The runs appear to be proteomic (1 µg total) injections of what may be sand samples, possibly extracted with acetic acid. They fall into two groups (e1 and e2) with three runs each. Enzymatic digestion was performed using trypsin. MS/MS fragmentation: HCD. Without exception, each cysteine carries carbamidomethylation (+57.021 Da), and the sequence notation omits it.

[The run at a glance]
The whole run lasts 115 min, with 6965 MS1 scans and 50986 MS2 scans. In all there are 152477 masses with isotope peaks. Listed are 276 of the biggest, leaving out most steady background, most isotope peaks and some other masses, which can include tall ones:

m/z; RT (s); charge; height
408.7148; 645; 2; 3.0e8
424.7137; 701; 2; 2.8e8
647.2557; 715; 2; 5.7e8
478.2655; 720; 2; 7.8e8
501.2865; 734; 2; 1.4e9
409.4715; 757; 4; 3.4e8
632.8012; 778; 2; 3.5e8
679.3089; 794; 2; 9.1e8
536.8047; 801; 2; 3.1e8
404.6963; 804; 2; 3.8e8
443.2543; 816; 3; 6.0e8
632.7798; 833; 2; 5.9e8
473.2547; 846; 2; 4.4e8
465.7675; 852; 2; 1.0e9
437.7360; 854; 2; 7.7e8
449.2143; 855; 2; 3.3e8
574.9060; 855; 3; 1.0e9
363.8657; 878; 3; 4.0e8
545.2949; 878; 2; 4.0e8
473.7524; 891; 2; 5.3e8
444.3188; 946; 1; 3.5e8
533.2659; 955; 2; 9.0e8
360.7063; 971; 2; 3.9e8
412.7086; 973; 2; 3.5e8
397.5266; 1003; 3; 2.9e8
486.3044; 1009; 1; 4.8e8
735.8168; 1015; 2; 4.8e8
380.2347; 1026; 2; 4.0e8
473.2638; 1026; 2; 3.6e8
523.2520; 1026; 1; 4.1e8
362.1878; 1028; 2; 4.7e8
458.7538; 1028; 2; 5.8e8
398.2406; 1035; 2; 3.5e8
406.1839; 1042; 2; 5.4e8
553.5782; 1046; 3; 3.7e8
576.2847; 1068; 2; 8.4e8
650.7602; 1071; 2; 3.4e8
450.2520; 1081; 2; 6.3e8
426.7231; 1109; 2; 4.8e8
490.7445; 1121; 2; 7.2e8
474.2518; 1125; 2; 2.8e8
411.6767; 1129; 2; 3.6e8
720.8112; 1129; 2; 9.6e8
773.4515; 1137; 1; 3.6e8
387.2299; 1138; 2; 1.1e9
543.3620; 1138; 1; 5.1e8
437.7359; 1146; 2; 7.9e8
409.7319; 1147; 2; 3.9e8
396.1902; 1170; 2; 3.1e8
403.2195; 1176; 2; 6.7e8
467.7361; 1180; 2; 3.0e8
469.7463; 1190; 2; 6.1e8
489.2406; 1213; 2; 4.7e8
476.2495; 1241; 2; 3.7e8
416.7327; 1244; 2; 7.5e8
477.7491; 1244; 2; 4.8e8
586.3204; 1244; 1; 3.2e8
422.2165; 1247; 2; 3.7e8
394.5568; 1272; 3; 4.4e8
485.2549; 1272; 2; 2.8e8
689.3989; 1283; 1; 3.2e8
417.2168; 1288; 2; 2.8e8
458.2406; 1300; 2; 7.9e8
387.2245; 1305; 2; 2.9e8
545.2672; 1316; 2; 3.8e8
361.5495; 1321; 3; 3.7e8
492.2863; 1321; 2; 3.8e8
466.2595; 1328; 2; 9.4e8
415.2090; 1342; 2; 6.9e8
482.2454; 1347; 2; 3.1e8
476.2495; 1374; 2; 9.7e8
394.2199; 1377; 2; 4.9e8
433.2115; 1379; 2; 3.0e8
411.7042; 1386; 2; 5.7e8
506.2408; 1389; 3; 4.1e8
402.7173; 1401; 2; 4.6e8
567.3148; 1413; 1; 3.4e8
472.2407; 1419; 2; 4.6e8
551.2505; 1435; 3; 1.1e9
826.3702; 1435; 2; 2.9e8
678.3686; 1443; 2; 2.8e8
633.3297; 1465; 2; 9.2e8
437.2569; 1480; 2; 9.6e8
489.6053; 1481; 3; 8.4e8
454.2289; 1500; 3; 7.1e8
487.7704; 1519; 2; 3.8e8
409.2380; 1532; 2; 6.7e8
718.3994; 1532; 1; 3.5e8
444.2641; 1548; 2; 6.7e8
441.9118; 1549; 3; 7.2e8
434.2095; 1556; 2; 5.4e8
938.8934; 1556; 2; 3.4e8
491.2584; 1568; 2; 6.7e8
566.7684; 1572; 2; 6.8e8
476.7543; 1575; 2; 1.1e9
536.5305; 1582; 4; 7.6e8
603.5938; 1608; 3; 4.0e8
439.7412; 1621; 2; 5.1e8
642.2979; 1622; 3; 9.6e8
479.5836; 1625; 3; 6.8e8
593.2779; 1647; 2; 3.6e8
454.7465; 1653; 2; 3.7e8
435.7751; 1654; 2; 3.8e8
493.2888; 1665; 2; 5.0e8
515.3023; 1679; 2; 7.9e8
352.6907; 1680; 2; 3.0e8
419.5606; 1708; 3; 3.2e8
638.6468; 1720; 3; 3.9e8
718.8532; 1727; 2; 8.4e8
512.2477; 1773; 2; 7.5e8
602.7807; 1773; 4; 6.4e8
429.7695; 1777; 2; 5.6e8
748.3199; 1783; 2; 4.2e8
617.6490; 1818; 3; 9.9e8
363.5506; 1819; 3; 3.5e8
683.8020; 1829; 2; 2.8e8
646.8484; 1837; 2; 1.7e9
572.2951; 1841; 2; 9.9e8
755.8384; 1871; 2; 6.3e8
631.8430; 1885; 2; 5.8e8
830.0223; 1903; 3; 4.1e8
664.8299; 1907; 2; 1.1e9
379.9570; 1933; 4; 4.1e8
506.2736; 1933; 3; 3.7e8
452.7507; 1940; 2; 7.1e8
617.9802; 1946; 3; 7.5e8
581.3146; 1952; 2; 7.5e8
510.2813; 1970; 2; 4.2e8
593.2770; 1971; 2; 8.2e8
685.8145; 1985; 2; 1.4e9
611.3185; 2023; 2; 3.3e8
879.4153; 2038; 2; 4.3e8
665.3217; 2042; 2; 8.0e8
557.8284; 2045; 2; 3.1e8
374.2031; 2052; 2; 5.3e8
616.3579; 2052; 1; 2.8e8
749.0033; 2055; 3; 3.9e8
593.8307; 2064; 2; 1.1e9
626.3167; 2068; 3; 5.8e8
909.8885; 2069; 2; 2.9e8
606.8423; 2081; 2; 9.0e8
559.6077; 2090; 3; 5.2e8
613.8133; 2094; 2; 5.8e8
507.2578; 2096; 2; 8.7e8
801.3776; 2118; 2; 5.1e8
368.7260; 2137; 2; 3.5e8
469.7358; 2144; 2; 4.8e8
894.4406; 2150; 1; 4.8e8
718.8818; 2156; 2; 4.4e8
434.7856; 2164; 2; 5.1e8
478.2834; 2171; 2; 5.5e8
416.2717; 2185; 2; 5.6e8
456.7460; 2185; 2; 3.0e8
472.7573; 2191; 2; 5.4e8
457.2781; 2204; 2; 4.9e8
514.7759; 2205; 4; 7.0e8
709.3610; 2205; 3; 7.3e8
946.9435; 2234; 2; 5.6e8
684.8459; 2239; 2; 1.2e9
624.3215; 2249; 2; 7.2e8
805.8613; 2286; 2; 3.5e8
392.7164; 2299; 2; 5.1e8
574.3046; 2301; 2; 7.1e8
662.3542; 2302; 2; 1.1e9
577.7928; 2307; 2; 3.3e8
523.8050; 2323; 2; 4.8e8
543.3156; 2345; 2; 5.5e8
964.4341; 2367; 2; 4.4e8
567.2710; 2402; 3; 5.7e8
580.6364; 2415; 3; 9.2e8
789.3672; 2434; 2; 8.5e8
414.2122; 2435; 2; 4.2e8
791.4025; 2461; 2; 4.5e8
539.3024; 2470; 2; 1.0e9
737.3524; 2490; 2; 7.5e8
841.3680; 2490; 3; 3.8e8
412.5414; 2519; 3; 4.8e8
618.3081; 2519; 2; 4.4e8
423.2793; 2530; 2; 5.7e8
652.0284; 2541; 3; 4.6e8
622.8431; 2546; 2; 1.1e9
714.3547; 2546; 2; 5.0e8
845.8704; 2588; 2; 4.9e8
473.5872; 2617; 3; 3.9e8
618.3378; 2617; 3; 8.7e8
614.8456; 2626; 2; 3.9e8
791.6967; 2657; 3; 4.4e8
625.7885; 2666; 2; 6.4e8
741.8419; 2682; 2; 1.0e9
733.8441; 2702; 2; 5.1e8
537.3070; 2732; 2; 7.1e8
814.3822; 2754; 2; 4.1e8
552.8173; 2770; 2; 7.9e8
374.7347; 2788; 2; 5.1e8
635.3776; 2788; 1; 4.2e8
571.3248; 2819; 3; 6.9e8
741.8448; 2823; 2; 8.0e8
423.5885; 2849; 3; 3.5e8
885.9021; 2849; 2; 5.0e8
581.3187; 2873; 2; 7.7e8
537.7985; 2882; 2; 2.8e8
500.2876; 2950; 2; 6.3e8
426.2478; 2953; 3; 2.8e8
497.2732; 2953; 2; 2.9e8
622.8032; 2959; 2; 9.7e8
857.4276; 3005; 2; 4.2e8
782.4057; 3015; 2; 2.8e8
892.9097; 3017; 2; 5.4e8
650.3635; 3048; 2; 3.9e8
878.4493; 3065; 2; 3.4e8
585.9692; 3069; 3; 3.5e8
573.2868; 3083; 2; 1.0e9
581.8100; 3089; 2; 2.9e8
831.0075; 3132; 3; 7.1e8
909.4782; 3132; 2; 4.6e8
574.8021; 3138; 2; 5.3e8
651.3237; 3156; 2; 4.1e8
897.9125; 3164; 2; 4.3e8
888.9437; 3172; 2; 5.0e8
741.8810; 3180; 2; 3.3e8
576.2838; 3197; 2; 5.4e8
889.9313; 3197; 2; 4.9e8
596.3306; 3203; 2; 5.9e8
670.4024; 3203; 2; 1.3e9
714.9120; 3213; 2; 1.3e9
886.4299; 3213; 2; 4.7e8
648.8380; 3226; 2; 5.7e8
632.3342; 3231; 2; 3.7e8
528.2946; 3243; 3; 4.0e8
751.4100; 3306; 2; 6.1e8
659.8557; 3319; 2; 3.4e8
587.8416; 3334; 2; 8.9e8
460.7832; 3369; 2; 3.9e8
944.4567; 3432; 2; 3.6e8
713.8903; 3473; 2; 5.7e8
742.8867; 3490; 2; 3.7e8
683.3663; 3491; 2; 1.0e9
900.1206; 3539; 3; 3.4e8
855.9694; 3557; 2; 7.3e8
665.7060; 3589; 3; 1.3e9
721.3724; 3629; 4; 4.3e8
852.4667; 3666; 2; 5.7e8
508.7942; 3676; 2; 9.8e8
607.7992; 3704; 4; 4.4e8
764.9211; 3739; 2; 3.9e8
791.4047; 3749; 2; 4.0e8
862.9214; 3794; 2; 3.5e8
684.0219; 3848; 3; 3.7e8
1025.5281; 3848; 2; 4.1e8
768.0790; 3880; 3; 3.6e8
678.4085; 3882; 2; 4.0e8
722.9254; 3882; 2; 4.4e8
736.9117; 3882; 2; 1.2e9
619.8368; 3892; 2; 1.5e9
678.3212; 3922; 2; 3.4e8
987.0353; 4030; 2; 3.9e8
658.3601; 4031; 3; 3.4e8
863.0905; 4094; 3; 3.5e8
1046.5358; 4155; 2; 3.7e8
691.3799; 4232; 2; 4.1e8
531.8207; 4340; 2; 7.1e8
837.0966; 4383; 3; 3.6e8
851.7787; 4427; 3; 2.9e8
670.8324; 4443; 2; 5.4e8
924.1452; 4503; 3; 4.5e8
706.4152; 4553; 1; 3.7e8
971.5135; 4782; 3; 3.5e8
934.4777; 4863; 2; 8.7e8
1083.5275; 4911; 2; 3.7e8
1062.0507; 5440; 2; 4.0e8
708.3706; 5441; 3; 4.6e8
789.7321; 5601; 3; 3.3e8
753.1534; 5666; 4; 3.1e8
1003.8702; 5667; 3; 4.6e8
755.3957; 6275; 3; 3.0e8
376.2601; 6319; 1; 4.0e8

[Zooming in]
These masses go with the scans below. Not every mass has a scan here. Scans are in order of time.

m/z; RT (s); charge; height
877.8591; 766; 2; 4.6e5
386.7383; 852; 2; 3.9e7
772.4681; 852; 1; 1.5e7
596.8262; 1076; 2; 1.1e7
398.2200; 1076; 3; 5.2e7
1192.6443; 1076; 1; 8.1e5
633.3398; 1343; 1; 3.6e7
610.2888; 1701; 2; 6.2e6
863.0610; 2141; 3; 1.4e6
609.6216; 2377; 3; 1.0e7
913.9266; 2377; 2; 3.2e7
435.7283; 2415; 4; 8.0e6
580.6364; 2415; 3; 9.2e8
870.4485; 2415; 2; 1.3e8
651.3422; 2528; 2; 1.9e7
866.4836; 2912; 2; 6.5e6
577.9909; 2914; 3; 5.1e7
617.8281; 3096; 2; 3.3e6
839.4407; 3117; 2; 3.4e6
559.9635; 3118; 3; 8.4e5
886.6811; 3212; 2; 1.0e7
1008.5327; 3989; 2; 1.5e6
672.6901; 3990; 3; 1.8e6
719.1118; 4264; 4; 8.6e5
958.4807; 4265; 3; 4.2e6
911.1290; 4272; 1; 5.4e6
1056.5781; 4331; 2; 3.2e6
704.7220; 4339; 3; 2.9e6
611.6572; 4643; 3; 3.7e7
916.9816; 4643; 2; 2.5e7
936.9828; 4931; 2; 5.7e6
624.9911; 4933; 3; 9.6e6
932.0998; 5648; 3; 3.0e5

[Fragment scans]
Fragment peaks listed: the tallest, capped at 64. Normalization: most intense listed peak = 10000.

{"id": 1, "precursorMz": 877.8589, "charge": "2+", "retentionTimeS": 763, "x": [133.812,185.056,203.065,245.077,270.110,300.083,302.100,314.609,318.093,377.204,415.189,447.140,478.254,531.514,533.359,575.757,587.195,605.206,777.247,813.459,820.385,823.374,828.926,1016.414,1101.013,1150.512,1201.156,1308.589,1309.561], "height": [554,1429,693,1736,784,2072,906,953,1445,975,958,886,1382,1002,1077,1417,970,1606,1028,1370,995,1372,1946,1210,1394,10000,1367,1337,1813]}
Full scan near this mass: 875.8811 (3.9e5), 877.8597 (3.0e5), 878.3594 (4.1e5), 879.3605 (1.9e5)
Putative peptide: DSDEGTPTESEETTEK
Match confidence: 0.90
Identified fragments: 1150.512: y10; 300.083: b3-H2O; 245.077: internal DE; 605.206: b6; 318.093: b3; 185.056: b2-H2O; 575.757: y10++; 478.254: y4; 823.374: y7; 1308.589: y12; 377.204: y3; 587.195: b6-H2O; 302.100: internal DEG; 447.140: b4; 203.065: b2

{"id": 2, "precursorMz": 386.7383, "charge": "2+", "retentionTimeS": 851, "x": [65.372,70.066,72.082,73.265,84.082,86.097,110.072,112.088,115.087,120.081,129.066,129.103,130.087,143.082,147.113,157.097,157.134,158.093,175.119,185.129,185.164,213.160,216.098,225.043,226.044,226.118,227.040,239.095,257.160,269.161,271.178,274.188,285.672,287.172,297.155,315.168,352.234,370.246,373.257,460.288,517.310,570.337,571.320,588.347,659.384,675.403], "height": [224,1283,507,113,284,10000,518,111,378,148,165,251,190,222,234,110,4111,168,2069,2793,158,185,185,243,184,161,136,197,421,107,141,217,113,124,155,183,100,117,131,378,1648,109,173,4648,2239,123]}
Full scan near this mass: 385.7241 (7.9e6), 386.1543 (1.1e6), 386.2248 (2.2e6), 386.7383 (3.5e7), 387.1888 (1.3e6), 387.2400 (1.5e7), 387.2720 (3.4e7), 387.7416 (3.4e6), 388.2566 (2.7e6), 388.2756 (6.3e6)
Putative peptide: LAAGSVVR
Match confidence: 0.99
Identified fragments: 86.097: L/I immonium; 588.347: y6; 157.134: a2; 185.129: b2; 659.384: y7; 175.119: y1; 517.310: y5; 72.082: V immonium; 257.160: y2-NH3; 115.087: internal AA-CO; 460.288: y4; 143.082: internal AA; 274.188: y2; 216.098: internal AGS; 315.168: internal AGSV; 571.320: y6-NH3; 158.093: y1-NH3; 129.066: internal AG; 373.257: y3; 285.672: y6-H2O++; 112.088: R-NH3 immonium; 570.337: y6-H2O

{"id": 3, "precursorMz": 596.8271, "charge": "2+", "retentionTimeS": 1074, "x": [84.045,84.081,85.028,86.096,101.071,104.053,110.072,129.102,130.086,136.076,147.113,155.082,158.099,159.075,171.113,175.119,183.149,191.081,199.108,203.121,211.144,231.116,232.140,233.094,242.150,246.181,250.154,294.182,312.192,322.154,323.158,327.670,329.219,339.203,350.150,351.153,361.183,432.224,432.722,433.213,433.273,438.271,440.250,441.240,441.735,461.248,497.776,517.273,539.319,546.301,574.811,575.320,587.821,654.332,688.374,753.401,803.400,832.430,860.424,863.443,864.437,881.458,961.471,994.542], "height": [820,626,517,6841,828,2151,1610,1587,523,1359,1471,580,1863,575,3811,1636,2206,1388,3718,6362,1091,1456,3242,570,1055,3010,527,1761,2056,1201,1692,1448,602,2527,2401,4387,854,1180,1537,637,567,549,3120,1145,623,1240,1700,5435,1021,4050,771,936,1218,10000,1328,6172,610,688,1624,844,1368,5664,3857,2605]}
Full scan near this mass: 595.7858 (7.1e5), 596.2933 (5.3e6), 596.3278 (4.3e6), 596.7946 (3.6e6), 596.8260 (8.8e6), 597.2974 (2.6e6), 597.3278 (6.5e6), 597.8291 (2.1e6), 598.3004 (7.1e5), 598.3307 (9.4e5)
Putative peptide: TPIQVHGVEGR
Match confidence: 0.99
Identified fragments: 654.332: y6; 86.096: L/I immonium; 753.401: y7; 881.458: y8; 517.273: y5; 546.301: y10++; 171.113: a2; 199.108: b2; 232.140: y2; 440.250: b4; 994.542: y9; 339.203: internal PIQ; 183.149: internal PI-CO; 312.192: b3; 294.182: b3-H2O; 497.776: y9++; 175.119: y1; 110.072: H immonium; 432.722: y8-NH3++; 327.670: y6++; 864.437: y8-NH3; 587.821: p-H2O++; 432.224: y8-H2O++; 211.144: internal PI; 242.150: internal IQ; 539.319: b5; 361.183: y3; 863.443: y8-H2O; 101.071: Q immonium; 84.045: E-H2O immonium; 438.271: internal PIQV

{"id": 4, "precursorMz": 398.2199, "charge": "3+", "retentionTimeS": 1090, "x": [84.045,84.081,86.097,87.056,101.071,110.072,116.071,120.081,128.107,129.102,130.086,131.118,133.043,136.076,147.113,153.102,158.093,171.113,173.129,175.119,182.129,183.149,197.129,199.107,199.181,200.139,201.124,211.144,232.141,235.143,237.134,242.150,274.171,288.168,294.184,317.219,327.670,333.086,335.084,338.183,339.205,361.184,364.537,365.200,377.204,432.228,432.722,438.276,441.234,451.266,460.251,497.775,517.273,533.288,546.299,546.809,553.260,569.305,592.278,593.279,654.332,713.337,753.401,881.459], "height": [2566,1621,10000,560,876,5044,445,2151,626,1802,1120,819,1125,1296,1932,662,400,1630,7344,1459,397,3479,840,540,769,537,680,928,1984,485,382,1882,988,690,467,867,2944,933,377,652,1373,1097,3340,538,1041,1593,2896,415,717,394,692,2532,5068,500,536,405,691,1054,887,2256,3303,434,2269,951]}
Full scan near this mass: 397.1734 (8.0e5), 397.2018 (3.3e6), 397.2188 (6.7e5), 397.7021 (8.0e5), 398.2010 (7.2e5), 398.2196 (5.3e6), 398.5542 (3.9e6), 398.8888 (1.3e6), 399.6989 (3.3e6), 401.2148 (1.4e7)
Same neutral mass as scan 3, at another charge and at about the same time. Recurring here: scan 3's y3, y5, y6, y6++, y7, y8, y9++ and y10++.
Putative peptide: TPIQVHGVEGR
Match confidence: 0.99
Identified fragments: 86.097: L/I immonium; 517.273: y5; 110.072: H immonium; 183.149: internal PI-CO; 364.537: y10+++; 654.332: y6; 327.670: y6++; 432.722: y8-NH3++; 84.045: E-H2O immonium; 497.775: y9++; 753.401: y7; 232.141: y2; 242.150: internal IQ; 171.113: a2; 432.228: y8-H2O++; 175.119: y1; 339.205: internal PIQ; 361.184: y3; 377.204: y7++; 881.459: y8; 211.144: internal PI; 101.071: Q immonium; 441.234: y8++; 460.251: y4; 199.107: b2; 546.299: y10++; 294.184: b3-H2O; 158.093: y1-NH3; 237.134: internal VH

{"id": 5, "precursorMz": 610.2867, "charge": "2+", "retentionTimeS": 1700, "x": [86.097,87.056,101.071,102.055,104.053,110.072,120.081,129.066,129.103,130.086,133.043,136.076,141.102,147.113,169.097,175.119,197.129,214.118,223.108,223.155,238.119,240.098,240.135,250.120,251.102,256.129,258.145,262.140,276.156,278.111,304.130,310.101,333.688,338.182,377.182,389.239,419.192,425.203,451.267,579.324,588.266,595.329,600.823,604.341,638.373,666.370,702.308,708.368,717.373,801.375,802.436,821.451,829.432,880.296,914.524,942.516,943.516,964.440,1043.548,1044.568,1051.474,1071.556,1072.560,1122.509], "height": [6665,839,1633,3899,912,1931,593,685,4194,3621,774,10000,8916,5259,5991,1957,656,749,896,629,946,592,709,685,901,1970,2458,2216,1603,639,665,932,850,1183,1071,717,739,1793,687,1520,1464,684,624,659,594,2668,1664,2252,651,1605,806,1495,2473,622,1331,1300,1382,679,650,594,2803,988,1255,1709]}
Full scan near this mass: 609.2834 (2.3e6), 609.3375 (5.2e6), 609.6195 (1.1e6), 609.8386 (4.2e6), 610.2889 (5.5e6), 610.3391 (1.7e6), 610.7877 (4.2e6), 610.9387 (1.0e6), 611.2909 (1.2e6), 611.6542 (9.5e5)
Putative peptide: PASYVNYYDK
Match confidence: 0.99
Identified fragments: 136.076: Y immonium; 141.102: a2; 169.097: b2; 147.113: y1; 129.103: y1-H2O; 130.086: y1-NH3; 1051.474: y8; 262.140: y2; 256.129: b3; 425.203: y3; 1122.509: y9; 702.308: y5; 801.375: y6; 588.266: y4; 377.182: internal YVN; 238.119: b3-H2O; 251.102: internal SY; 223.108: internal SY-CO; 87.056: N immonium; 214.118: internal VN; 419.192: b4; 250.120: internal NY-CO; 964.440: y7; 278.111: internal NY

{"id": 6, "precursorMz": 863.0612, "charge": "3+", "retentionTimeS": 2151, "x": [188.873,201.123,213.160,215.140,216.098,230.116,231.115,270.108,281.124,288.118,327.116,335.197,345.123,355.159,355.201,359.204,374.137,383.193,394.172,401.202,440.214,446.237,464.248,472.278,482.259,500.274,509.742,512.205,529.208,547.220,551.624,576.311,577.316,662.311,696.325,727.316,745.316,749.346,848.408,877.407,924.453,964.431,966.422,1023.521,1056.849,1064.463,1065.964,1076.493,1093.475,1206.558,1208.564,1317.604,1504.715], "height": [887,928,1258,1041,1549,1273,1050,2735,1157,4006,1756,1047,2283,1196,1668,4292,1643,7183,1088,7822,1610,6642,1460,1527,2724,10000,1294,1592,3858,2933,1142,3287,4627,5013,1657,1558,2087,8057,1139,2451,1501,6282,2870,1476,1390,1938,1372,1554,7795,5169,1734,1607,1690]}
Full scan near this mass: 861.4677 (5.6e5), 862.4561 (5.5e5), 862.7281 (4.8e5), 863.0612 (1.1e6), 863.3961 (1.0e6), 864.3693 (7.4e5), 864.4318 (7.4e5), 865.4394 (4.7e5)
Putative peptide: PSCTTPTYGVSTQLESQSSESPSR picked at isotope +1
Match confidence: 0.99
Identified fragments: 749.346: y7; 401.202: internal TTPT; 1093.475: y10; 446.237: y4; 964.431: y9; 1206.558: y11; 662.311: y6; 359.204: y3; 529.208: b5-H2O; 547.220: b5; 877.407: y8; 345.123: b3; 745.316: b7; 1064.463: b10; 327.116: b3-H2O; 1317.604: y12-NH3; 727.316: b7-H2O; 216.098: internal SQ; 230.116: internal TQ

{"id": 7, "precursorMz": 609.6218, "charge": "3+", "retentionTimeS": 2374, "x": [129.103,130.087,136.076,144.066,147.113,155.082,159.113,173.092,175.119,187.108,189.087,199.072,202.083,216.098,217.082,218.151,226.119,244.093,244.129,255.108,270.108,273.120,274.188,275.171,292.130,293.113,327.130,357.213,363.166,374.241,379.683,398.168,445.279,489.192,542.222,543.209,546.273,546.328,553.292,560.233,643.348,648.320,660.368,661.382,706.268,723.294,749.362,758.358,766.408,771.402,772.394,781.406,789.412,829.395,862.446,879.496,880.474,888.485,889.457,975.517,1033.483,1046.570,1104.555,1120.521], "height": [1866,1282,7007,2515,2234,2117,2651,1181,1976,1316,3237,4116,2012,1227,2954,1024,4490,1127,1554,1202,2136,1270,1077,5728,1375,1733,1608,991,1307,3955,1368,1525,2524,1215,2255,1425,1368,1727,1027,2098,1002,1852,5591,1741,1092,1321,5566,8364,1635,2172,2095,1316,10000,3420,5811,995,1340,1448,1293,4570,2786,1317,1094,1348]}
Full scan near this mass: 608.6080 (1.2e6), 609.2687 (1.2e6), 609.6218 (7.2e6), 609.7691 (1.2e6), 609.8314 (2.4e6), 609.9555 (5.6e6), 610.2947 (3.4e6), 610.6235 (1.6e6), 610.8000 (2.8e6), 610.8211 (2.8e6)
Putative peptide: DTANSAYESVENTAVGAK
Match confidence: 0.99
Identified fragments: 789.412: y8; 136.076: Y immonium; 275.171: y3; 660.368: y7; 975.517: y10; 199.072: b2-H2O; 374.241: y4; 189.087: a2; 217.082: b2; 159.113: internal SV-CO; 445.279: y5; 542.222: b6-H2O; 147.113: y1; 771.402: y8-H2O; 270.108: b3-H2O; 560.233: b6; 202.083: internal NS; 129.103: y1-H2O; 293.113: internal YE; 546.328: y6; 888.485: y9; 543.209: b6-NH3; 723.294: b7; 187.108: internal SV; 130.087: y1-NH3; 273.120: internal ANS; 216.098: internal NT; 489.192: b5; 255.108: internal ANS-H2O; 244.093: internal EN; 1104.555: y11; 706.268: b7-NH3; 218.151: y2; 643.348: y7-NH3; 357.213: y4-NH3
Probably mixed in: ATALLTMNEVR (2+), giving 173.092: b2; 175.119: y1; 244.129: b3; 274.188: y2; 648.320: y5; 749.362: y6; 862.446: y7; 1046.570: y9

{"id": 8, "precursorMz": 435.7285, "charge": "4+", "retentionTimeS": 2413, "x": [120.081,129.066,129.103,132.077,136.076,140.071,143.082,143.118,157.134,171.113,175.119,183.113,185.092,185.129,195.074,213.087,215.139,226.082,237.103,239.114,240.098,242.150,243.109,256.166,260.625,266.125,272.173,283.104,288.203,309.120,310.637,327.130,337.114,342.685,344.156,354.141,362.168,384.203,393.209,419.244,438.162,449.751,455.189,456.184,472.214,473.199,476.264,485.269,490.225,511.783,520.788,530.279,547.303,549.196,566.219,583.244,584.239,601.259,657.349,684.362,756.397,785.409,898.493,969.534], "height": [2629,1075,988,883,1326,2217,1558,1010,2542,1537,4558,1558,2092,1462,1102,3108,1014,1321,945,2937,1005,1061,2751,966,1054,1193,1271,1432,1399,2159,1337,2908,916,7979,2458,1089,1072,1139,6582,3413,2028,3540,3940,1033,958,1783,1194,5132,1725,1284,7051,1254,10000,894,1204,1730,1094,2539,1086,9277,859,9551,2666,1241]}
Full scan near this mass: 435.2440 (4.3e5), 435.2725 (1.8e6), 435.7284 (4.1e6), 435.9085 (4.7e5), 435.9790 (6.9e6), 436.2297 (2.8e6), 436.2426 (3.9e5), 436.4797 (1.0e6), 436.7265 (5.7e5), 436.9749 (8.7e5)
Putative peptide: ETNQQVAALTHQMIR
Match confidence: 0.99
Identified fragments: 547.303: y4; 785.409: y6; 684.362: y5; 342.685: y5++; 520.788: y9++; 393.209: y6++; 485.269: y8++; 175.119: y1; 455.189: b4-H2O; 449.751: y7++; 419.244: y3; 213.087: b2-H2O; 239.114: internal TH; 327.130: b3-H2O; 243.109: internal NQ; 898.493: y7; 157.134: internal AL-CO; 601.259: b5; 344.156: internal TNQ; 473.199: b4; 583.244: b5-H2O; 143.082: internal AA; 171.113: internal VA; 185.129: internal AL; 288.203: y2; 511.783: y9-H2O++; 530.279: y4-NH3; 969.534: y8; 476.264: y8-H2O++; 266.125: internal HQ; 384.203: y6-H2O++; 242.150: internal VAA; 215.139: internal LT; 143.118: internal VA-CO; 256.166: internal AAL; 472.214: internal TNQQ

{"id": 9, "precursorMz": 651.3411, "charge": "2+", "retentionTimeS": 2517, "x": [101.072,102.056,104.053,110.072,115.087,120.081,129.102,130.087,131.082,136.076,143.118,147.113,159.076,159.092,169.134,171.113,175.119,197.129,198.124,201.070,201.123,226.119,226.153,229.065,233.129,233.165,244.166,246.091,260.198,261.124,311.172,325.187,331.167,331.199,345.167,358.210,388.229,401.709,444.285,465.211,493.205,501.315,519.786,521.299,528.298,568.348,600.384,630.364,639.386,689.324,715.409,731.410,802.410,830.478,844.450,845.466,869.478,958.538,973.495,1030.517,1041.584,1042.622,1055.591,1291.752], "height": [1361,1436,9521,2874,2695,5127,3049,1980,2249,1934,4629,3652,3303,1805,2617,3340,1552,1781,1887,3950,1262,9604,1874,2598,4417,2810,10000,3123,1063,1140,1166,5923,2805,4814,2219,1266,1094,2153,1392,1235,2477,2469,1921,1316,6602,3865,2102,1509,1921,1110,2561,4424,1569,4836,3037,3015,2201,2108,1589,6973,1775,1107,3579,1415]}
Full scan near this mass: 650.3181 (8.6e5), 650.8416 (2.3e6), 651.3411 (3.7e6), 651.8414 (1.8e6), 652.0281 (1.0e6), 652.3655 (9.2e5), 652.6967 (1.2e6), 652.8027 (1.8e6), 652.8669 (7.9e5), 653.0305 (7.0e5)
Putative peptide: SALGEEDVLNVR
Match confidence: 0.99
Identified fragments: 244.166: a3; 1030.517: y9; 159.076: b2; 844.450: y7; 715.409: y6; 501.315: y4; 131.082: a2; 600.384: y5; 973.495: y8; 175.119: y1; 102.056: E immonium; 358.210: y6++; 311.172: b4-H2O; 388.229: y3
Probably mixed in: MNPQVTWISPK (2+), giving 147.113: y1; 246.091: b2; 331.199: y3; 444.285: y4; 630.364: y5; 731.410: y6; 830.478: y7; 958.538: y8; 1055.591: y9

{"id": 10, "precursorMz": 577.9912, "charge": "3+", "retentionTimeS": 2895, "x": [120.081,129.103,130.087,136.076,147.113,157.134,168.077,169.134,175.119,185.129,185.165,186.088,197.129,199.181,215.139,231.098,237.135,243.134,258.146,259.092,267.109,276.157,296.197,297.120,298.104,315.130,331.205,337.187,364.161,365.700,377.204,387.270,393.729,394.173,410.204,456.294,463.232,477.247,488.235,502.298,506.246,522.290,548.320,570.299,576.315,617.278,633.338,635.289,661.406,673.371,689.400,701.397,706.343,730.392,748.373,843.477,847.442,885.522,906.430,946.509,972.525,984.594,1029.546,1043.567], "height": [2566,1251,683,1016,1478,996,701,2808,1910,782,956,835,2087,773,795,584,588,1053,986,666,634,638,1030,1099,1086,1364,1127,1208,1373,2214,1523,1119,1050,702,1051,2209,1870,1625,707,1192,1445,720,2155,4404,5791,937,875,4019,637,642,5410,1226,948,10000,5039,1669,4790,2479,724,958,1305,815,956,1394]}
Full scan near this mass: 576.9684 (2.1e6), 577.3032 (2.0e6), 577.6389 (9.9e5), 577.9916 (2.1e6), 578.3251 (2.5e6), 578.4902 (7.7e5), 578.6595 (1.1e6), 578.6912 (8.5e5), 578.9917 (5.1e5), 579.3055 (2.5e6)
Putative peptide: LPEHVIPVVIEETEK
Match confidence: 0.99
Identified fragments: 576.315: b5; 689.400: b6; 748.373: y6; 847.442: y7; 635.289: y5; 885.522: b8; 548.320: a5; 463.232: internal PEHV; 477.247: b4; 377.204: y3; 147.113: y1; 506.246: y4; 1043.567: y9; 364.161: internal PEH; 129.103: y1-H2O; 393.729: b7++; 296.197: internal PVV; 258.146: y2-H2O; 946.509: y8; 617.278: y5-H2O; 984.594: b9; 522.290: y9++; 488.235: y4-H2O; 130.087: y1-NH3; 673.371: internal PEHVIP; 276.157: y2; 661.406: a6

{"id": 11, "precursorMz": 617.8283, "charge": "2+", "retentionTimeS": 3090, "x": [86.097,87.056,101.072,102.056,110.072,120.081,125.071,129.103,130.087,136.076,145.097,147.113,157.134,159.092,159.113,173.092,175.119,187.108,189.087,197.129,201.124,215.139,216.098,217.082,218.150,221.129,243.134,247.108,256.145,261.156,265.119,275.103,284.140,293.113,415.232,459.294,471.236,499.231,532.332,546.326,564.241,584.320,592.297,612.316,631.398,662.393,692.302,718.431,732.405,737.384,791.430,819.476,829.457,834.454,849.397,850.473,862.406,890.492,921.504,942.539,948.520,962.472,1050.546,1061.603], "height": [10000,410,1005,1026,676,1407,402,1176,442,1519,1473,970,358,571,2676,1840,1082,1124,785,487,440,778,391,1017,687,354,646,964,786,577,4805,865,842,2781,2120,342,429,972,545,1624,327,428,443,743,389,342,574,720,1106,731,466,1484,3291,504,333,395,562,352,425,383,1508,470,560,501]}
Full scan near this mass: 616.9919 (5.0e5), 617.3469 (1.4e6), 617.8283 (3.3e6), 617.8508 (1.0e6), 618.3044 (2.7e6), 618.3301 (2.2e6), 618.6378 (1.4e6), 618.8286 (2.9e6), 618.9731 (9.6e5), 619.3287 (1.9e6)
Putative peptide: EYLPWSGAIAK
Match confidence: 0.99
Identified fragments: 86.097: L/I immonium; 265.119: a2; 829.457: y8; 293.113: b2; 415.232: y8++; 546.326: y6; 136.076: Y immonium; 129.103: y1-H2O; 732.405: y7; 102.056: a1; 499.231: internal PWSGA; 147.113: y1; 275.103: b2-H2O; 284.140: internal PW; 256.145: internal PW-CO; 612.316: internal PWSGAI; 218.150: y2; 159.092: W immonium; 130.087: y1-NH3; 201.124: y2-NH3; 216.098: internal SGA; 942.539: y9; 459.294: y5

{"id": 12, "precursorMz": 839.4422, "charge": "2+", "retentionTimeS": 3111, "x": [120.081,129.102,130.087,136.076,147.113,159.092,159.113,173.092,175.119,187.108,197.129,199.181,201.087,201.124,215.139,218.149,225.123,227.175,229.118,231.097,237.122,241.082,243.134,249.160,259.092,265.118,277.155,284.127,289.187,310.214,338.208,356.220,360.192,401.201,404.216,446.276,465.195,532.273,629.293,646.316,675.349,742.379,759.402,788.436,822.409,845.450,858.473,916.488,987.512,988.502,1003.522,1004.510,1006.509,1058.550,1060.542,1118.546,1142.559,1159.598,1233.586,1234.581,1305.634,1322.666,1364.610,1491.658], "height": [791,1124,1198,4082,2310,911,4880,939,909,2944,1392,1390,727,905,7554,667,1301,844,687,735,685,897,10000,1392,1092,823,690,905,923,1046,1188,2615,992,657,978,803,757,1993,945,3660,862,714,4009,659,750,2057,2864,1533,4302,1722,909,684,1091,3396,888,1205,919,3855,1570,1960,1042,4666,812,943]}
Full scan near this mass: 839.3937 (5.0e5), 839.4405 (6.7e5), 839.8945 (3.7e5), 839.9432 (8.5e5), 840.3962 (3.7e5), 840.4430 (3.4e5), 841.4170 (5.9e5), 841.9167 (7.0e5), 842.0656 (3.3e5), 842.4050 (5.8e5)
Putative peptide: ELIYTAEVLNGADAAK
Match confidence: 0.99
Identified fragments: 243.134: b2; 215.139: a2; 1322.666: y13; 987.512: y10; 136.076: Y immonium; 759.402: y8; 1159.598: y12; 646.316: y7; 1058.550: y11; 858.473: y9; 356.220: b3; 147.113: y1; 532.273: y6; 249.160: internal IY-CO; 199.181: internal LI-CO; 225.123: b2-H2O; 130.087: y1-NH3; 338.208: b3-H2O; 129.102: y1-H2O; 1305.634: y13-NH3; 404.216: y4; 629.293: y7-NH3; 173.092: internal TA; 289.187: y3; 201.124: y2-NH3; 227.175: internal LI; 265.118: internal YT; 201.087: internal AE; 742.379: y8-NH3; 277.155: internal IY; 229.118: internal EV; 237.122: internal YT-CO; 218.149: y2; 401.201: internal TAEV

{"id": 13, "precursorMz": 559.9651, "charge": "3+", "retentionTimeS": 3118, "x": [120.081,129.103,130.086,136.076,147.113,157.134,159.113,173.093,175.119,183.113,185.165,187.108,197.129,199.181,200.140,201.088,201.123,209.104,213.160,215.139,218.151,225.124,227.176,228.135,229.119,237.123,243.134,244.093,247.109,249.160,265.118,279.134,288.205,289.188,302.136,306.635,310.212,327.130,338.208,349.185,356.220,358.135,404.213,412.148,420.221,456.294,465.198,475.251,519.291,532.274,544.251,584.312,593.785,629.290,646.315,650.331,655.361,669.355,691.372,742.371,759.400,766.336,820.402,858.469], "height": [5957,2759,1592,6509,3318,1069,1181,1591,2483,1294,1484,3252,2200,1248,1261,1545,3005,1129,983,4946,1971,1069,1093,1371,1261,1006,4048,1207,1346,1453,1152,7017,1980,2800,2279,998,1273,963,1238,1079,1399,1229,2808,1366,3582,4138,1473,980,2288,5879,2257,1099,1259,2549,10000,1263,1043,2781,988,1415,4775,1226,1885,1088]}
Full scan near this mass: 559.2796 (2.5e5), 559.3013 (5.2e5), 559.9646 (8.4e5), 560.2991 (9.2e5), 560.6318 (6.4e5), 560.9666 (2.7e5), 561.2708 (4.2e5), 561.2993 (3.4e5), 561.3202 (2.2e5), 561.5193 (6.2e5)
Same neutral mass as scan 12, in a different charge state and at about the same time. Shared peaks include that scan's y1, y2, y3, y4, y6, y7, y8 and y9.
Putative peptide: ELIYTAEVLNGADAAK
Match confidence: 0.99
Identified fragments: 646.315: y7; 136.076: Y immonium; 532.274: y6; 215.139: a2; 759.400: y8; 243.134: b2; 147.113: y1; 201.123: y2-NH3; 404.213: y4; 289.188: y3; 129.103: y1-H2O; 629.290: y7-NH3; 302.136: internal TAE; 218.151: y2; 820.402: b7; 130.086: y1-NH3; 173.093: internal TA; 201.088: internal AE; 185.165: internal VL-CO; 465.198: internal YTAE; 742.371: y8-NH3; 356.220: b3; 228.135: internal LN; 247.109: internal YT-H2O; 200.140: y2-H2O; 229.119: internal EV; 199.181: internal LI-CO; 338.208: b3-H2O; 358.135: internal NGAD; 244.093: internal GAD; 265.118: internal YT; 227.176: internal LI; 858.469: y9; 225.124: b2-H2O; 237.123: internal YT-CO; 691.372: b6; 213.160: internal VL; 475.251: y5

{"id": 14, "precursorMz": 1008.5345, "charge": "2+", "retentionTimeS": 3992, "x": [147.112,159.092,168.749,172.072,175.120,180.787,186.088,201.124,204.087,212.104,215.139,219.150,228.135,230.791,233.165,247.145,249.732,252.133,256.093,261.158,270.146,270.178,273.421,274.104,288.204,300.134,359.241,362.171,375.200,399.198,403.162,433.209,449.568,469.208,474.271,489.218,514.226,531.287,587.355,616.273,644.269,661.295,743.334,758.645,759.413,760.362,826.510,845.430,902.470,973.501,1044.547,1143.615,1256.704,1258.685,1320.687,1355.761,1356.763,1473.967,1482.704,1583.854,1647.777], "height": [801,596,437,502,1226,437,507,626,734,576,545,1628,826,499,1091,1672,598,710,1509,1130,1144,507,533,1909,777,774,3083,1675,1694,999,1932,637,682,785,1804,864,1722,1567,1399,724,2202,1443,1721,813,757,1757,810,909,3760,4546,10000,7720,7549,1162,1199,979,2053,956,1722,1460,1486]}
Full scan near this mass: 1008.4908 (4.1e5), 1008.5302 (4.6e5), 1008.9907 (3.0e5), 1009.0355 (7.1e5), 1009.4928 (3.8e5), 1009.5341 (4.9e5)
Putative peptide: FVDAGGNVLVAAGSNIGDALR
Match confidence: 0.99
Identified fragments: 1044.547: y11; 1143.615: y12; 1256.704: y13; 973.501: y10; 902.470: y9; 359.241: y3; 644.269: b7-NH3; 474.271: y4; 760.362: b8; 743.334: b8-NH3; 362.171: b3; 247.145: b2; 219.150: a2; 531.287: y5; 1583.854: y17; 661.295: b7; 175.120: y1; 1355.761: y14; 228.135: internal NI; 288.204: y2; 433.209: b4; 186.088: internal AGG; 172.072: internal GN

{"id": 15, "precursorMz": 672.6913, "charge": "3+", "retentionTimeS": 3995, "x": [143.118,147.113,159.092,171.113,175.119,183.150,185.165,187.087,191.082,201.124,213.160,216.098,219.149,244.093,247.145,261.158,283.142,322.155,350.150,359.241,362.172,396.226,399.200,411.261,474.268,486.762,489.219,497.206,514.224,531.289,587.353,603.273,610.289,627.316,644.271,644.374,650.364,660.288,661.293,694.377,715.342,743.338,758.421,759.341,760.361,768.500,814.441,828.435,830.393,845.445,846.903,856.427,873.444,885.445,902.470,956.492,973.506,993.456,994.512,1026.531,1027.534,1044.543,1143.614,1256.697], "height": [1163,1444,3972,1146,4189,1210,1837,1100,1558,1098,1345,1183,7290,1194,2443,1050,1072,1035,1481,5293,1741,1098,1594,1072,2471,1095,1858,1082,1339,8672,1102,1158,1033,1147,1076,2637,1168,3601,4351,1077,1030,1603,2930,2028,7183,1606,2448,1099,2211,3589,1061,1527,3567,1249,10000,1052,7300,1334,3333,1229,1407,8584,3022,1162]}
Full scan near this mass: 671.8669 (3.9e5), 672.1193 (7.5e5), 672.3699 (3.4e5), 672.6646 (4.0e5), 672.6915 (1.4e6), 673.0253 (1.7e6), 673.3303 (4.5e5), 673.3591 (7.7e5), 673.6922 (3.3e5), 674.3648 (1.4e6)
The same neutral mass as scan 14, at another charge and at about the same time. The peaks in common include scan 14's y3, y4, y5, y9, y10, y11, y12 and y13.
Putative peptide: FVDAGGNVLVAAGSNIGDALR
Match confidence: 0.99
Identified fragments: 902.470: y9; 531.289: y5; 1044.543: y11; 973.506: y10; 219.149: a2; 760.361: b8; 359.241: y3; 661.293: b7; 175.119: y1; 845.445: y8; 873.444: b9; 1143.614: y12; 758.421: y7; 644.374: y6; 474.268: y4; 247.145: b2; 185.165: internal VL-CO; 362.172: b3; 743.338: b8-NH3; 856.427: b9-NH3; 1027.534: b11-NH3 iso1; 213.160: internal VL; 1026.531: b11-NH3; 244.093: internal DAG; 216.098: internal AGS; 143.118: internal VA-CO; 1256.697: y13; 171.113: internal VA; 644.271: b7-NH3

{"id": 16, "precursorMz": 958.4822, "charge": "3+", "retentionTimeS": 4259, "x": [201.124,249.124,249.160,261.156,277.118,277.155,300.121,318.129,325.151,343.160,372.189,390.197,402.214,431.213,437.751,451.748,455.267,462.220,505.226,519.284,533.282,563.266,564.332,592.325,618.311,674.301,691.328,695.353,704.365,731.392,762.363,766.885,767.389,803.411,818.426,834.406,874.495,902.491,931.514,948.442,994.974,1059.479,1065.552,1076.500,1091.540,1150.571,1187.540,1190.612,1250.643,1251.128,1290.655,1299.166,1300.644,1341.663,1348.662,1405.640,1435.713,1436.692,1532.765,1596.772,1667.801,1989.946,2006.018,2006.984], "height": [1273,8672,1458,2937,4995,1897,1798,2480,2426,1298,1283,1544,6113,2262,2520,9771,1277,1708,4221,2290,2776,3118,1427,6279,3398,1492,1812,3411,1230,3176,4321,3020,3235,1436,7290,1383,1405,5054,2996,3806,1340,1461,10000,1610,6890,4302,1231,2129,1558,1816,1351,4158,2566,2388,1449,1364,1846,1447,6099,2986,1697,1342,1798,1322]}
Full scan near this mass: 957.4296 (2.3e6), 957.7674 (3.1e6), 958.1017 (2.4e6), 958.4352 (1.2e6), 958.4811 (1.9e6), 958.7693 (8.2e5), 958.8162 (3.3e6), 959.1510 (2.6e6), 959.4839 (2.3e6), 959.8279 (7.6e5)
Putative peptide: FEPPLFHPNVYPSGTVCLSLLDENK
Match confidence: 0.99
Identified fragments: 249.124: a2; 818.426: y7; 1091.540: y9; 592.325: internal PPLFH; 1532.765: y14; 277.118: b2; 505.226: y4; 1299.166: y23++; 618.311: y5; 767.389: y14++ iso1; 731.392: y6; 766.885: y14++; 931.514: y8; 261.156: y2; 1341.663: b11; 1190.612: y10; 1435.713: y13; 1250.643: y22++; 390.197: y3; 1290.655: y23-NH3++; 343.160: internal PSGT; 372.189: y3-H2O; 455.267: internal PPLF
Probably mixed in: TSELVYNQESEWAEQQWAQTGEEK (3+), giving 318.129: b3; 431.213: b4; 462.220: y4; 563.266: y5; 691.328: y6; 762.363: y7; 948.442: y8; 1076.500: y9

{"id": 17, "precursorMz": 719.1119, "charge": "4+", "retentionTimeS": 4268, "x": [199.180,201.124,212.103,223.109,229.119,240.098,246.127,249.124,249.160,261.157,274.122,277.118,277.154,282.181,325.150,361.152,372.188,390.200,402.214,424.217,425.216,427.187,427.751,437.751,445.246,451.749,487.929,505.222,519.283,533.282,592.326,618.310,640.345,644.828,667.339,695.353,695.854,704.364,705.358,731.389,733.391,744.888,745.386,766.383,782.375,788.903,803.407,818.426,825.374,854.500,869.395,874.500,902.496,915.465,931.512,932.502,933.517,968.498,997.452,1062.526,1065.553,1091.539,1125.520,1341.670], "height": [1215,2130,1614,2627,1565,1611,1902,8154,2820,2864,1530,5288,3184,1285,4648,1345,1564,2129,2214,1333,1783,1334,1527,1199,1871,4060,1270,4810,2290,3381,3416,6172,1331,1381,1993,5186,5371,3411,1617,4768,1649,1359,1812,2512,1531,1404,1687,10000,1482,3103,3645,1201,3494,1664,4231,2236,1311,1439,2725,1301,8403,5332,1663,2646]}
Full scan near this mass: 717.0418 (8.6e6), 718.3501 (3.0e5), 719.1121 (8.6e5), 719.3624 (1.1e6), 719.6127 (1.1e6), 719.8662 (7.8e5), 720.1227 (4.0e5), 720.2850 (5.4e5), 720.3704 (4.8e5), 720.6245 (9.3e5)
Same neutral mass as scan 16, in a different charge state and at about the same time. Shared peaks include that scan's b11, y2, y3, y4, y5, y7, y8 and y9.
Putative peptide: FEPPLFHPNVYPSGTVCLSLLDENK
Match confidence: 0.90
Identified fragments: 818.426: y7; 249.124: a2; 618.310: y5; 1091.539: y9; 277.118: b2; 505.222: y4; 931.512: y8; 592.326: internal PPLFH; 261.157: y2; 1341.670: b11; 390.200: y3; 372.188: y3-H2O; 361.152: internal TVC

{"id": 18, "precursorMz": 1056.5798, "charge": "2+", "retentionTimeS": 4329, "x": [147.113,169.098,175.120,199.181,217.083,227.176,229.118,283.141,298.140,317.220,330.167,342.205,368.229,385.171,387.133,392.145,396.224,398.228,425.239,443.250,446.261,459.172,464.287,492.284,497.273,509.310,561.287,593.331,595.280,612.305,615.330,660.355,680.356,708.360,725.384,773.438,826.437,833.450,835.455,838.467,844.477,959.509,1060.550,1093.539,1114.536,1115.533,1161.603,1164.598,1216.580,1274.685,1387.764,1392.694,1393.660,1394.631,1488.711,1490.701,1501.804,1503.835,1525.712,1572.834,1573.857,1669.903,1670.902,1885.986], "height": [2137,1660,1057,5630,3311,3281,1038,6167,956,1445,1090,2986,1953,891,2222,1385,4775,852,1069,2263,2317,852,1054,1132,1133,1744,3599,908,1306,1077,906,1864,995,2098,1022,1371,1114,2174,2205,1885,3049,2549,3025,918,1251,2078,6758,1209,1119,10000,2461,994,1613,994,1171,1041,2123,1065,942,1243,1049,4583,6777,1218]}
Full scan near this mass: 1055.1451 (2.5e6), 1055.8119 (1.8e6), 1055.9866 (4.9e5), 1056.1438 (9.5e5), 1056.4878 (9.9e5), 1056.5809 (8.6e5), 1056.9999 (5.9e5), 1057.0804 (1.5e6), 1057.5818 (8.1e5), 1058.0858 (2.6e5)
Putative peptide: LIDTPANILTTDALVDEAVK
Match confidence: 0.99
Identified fragments: 1274.685: y12; 1670.902: y16 iso1; 1161.603: y11; 283.141: internal PAN; 199.181: a2; 396.224: internal PANI; 1669.903: y16; 561.287: y5; 217.083: internal DT; 227.176: b2; 844.477: y8; 1060.550: y10; 342.205: b3; 959.509: y9; 1387.764: y13; 446.261: y4; 443.250: b4; 835.455: y16++; 147.113: y1; 1501.804: y14; 708.360: b7-NH3; 838.467: b8; 660.355: y6; 509.310: internal PANIL; 169.098: internal PA; 317.220: y3; 773.438: y7; 1572.834: y15; 1885.986: y18; 330.167: internal IDT; 425.239: b4-H2O; 229.118: internal ID; 725.384: b7; 593.331: b6-H2O; 385.171: internal DTPA

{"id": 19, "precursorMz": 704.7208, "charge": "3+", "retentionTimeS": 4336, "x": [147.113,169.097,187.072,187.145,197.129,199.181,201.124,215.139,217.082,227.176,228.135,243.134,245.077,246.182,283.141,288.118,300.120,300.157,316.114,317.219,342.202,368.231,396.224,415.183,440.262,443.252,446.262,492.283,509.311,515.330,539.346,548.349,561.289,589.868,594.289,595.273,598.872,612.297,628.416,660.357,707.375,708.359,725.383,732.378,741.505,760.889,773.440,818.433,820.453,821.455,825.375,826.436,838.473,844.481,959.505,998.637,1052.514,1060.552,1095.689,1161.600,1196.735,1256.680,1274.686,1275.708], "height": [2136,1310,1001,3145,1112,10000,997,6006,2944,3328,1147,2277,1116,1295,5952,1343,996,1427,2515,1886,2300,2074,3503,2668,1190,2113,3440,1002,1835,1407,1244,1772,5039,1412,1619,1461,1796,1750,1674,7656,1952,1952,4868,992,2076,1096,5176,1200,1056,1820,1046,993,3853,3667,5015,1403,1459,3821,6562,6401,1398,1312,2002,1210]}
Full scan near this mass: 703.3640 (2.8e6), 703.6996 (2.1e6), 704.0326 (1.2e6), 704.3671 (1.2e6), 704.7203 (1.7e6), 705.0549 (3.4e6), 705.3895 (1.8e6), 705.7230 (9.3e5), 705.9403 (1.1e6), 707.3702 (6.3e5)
The same neutral mass as scan 18, at another charge and at about the same time. Shared peaks include scan 18's y5, y6, y7, y8, y9, y10, y11 and y12.
Putative peptide: LIDTPANILTTDALVDEAVK
Match confidence: 0.99
Identified fragments: 199.181: a2; 660.357: y6; 1161.600: y11; 215.139: internal LT; 283.141: internal PAN; 773.440: y7; 561.289: y5; 959.505: y9; 725.383: b7; 838.473: b8; 1060.552: y10; 844.481: y8; 396.224: internal PANI; 446.262: y4; 227.176: b2; 187.145: internal LT-CO; 217.082: internal DT; 415.183: internal VDEA; 316.114: internal DEA; 342.202: b3; 147.113: y1; 443.252: b4; 1274.686: y12; 707.375: b7-H2O; 708.359: b7-NH3; 317.219: y3; 509.311: internal PANIL; 300.157: internal DAL; 288.118: internal TDA; 1256.680: y12-H2O; 169.097: internal PA; 246.182: y2; 228.135: internal NI; 245.077: internal DE; 197.129: internal LT-H2O; 820.453: b8-H2O; 187.072: internal DA

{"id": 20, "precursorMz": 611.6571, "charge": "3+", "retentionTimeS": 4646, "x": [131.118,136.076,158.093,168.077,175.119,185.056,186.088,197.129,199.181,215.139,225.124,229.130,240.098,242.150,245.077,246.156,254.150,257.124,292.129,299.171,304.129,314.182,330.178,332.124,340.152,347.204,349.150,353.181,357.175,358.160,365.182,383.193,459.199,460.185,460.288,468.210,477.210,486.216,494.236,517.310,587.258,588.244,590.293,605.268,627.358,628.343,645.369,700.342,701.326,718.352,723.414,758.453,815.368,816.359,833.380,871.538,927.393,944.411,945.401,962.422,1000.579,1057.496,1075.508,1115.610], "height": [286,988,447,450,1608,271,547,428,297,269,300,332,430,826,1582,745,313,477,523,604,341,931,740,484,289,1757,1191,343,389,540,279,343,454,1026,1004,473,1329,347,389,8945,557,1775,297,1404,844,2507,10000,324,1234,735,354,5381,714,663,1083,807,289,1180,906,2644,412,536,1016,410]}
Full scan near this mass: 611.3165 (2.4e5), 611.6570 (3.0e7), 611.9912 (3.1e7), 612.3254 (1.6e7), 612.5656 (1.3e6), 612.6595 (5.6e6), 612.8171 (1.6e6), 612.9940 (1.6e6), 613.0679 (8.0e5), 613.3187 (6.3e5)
Putative peptide: QGYQQLDEIIQGLTAR
Match confidence: 0.99
Identified fragments: 645.369: y6; 517.310: y5; 758.453: y7; 962.422: b8; 628.343: y6-NH3; 588.244: b5-NH3; 347.204: y3; 175.119: y1; 245.077: internal DE; 605.268: b5; 477.210: b4; 701.326: b6-NH3; 349.150: b3; 944.411: b8-H2O; 833.380: b7; 460.185: b4-NH3; 1075.508: b9; 460.288: y4; 136.076: Y immonium; 314.182: y6-H2O++; 945.401: b8-NH3; 627.358: y6-H2O; 242.150: internal QL; 871.538: y8; 246.156: y2; 330.178: y3-NH3; 718.352: b6; 815.368: b7-H2O; 816.359: b7-NH3; 299.171: internal IQG; 587.258: b5-H2O; 186.088: b2; 358.160: internal LDE; 1057.496: b9-H2O; 292.129: internal YQ; 332.124: b3-NH3; 257.124: internal QQ; 459.199: b4-H2O; 168.077: b2-H2O; 158.093: a2; 197.129: internal LT-H2O; 1000.579: y9; 1115.610: y10; 357.175: internal QLD; 486.216: internal QLDE; 229.130: y2-NH3; 700.342: b6-H2O; 340.152: internal LDE-H2O; 215.139: internal LT

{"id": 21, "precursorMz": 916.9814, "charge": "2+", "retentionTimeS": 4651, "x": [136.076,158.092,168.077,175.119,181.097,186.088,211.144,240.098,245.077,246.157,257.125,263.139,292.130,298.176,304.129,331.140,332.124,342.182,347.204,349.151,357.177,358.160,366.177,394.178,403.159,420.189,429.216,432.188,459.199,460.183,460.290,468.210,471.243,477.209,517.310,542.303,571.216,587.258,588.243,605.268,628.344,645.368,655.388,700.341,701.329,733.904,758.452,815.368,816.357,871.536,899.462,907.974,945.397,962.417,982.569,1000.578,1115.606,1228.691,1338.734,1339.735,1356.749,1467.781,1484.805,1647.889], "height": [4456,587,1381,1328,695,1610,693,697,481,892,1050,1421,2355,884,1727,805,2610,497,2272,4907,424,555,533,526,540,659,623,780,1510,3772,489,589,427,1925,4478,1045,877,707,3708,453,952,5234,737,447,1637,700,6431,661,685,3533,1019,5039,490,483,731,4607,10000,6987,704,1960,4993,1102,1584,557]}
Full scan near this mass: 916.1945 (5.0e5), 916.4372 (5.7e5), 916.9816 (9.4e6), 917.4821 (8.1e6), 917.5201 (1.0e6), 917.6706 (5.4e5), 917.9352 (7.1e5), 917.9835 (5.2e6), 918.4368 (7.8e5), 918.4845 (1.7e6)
Same neutral mass as scan 20, in a different charge state and at about the same time. Recurring here: scan 20's y3, y4, y5, y6, y7, y8, y9 and y10.
Putative peptide: QGYQQLDEIIQGLTAR
Match confidence: 0.99
Identified fragments: 1115.606: y10; 1228.691: y11; 758.452: y7; 645.368: y6; 907.974: p-H2O++; 1356.749: y12; 349.151: b3; 1000.578: y9; 517.310: y5; 136.076: Y immonium; 460.183: b4-NH3; 588.243: b5-NH3; 871.536: y8; 332.124: b3-NH3; 292.130: internal YQ; 347.204: y3; 477.209: b4; 701.329: b6-NH3; 186.088: b2; 1484.805: y13; 459.199: b4-H2O; 168.077: b2-H2O; 175.119: y1; 1467.781: y13-NH3; 257.125: internal QQ; 628.344: y6-NH3; 246.157: y2; 331.140: b3-H2O; 982.569: y9-H2O; 587.258: b5-H2O; 1338.734: y12-H2O; 733.904: y13-H2O++; 816.357: b7-NH3; 815.368: b7-H2O; 420.189: internal YQQ; 158.092: a2; 358.160: internal LDE; 945.397: b8-NH3; 460.290: y4; 962.417: b8; 245.077: internal DE; 605.268: b5; 700.341: b6-H2O; 471.243: internal LDEI; 357.177: internal QLD

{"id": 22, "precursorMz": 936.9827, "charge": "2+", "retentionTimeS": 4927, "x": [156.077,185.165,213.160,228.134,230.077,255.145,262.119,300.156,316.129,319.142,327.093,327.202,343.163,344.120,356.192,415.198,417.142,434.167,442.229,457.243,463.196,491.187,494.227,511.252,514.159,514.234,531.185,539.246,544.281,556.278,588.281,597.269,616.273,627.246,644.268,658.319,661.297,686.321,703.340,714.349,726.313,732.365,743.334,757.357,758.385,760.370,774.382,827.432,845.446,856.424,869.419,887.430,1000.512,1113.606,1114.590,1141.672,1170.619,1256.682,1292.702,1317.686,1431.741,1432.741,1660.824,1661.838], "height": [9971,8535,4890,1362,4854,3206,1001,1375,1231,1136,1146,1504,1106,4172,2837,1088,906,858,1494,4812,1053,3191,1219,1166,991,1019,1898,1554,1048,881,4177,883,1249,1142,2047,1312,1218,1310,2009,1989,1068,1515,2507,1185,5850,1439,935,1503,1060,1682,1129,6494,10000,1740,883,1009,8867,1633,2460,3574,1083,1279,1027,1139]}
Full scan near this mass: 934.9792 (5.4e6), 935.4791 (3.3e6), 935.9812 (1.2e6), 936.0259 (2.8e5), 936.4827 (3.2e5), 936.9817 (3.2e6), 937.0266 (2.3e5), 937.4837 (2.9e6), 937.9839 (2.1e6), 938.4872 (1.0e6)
Putative peptide: VINDNFGIIEGLMTTVH
Match confidence: 0.99
Identified fragments: 1000.512: y9; 156.077: y1; 1170.619: y11; 185.165: a2; 887.430: y8; 758.385: y7; 213.160: b2; 230.077: internal ND; 457.243: y4; 588.281: y5; 344.120: internal NDN; 1317.686: y12; 255.145: y2; 491.187: internal NDNF; 356.192: y3; 743.334: b7-NH3; 703.340: b6; 1113.606: y10; 856.424: b8-NH3; 539.246: b5-NH3; 732.365: a7; 327.202: b3; 442.229: b4; 760.370: b7; 300.156: internal IEG; 228.134: internal IN; 686.321: b6-NH3; 1432.741: y13 iso1; 319.142: internal NFG; 869.419: y8-H2O; 343.163: internal IND; 1431.741: y13; 262.119: internal NF; 556.278: b5; 434.167: internal DNFG

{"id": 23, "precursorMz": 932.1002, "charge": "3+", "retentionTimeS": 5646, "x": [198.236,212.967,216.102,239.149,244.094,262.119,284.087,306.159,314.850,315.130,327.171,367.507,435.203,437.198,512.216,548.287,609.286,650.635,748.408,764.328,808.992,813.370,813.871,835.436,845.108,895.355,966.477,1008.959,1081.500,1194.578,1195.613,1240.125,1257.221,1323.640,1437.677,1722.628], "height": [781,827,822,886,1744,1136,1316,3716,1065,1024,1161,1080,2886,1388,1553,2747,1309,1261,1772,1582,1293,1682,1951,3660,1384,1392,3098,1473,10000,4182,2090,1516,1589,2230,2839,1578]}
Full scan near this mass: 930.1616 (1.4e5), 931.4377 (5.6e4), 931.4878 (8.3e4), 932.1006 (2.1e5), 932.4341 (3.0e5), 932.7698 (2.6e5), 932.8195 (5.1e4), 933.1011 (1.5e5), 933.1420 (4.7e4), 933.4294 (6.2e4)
Putative peptide: DAQNTYAMLTTFNEIDMSSLIEMR
Match confidence: 0.99
Identified fragments: 1081.500: y9; 1194.578: y10; 306.159: y2; 835.436: y7; 966.477: y8; 435.203: y3; 1437.677: y12; 548.287: y4; 1323.640: y11; 748.408: y6; 244.094: internal NE; 764.328: b7; 512.216: b5-H2O; 895.355: b8; 262.119: internal FN; 315.130: b3

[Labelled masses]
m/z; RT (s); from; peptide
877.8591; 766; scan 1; DSDEGTPTESEETTEK
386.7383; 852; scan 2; LAAGSVVR
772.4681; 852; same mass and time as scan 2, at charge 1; LAAGSVVR
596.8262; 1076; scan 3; TPIQVHGVEGR
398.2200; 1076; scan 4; TPIQVHGVEGR
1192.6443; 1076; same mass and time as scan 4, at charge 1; TPIQVHGVEGR
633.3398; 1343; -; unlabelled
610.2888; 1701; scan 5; PASYVNYYDK
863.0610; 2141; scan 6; PSCTTPTYGVSTQLESQSSESPSR picked at isotope +1
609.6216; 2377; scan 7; DTANSAYESVENTAVGAK
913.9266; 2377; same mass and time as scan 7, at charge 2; DTANSAYESVENTAVGAK
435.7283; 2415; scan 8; ETNQQVAALTHQMIR
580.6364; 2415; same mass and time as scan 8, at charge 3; ETNQQVAALTHQMIR
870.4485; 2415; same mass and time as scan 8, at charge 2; ETNQQVAALTHQMIR
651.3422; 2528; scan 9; SALGEEDVLNVR
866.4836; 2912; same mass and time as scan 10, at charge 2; LPEHVIPVVIEETEK
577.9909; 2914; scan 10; LPEHVIPVVIEETEK
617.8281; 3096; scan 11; EYLPWSGAIAK
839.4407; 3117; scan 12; ELIYTAEVLNGADAAK
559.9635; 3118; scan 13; ELIYTAEVLNGADAAK
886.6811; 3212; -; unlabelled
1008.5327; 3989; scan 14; FVDAGGNVLVAAGSNIGDALR
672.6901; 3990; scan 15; FVDAGGNVLVAAGSNIGDALR
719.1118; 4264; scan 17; FEPPLFHPNVYPSGTVCLSLLDENK
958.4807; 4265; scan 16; FEPPLFHPNVYPSGTVCLSLLDENK
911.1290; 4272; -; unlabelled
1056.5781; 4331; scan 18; LIDTPANILTTDALVDEAVK
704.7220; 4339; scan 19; LIDTPANILTTDALVDEAVK
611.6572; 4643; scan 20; QGYQQLDEIIQGLTAR
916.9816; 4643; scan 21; QGYQQLDEIIQGLTAR
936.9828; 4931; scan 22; VINDNFGIIEGLMTTVH
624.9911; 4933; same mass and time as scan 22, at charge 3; VINDNFGIIEGLMTTVH
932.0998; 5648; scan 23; DAQNTYAMLTTFNEIDMSSLIEMR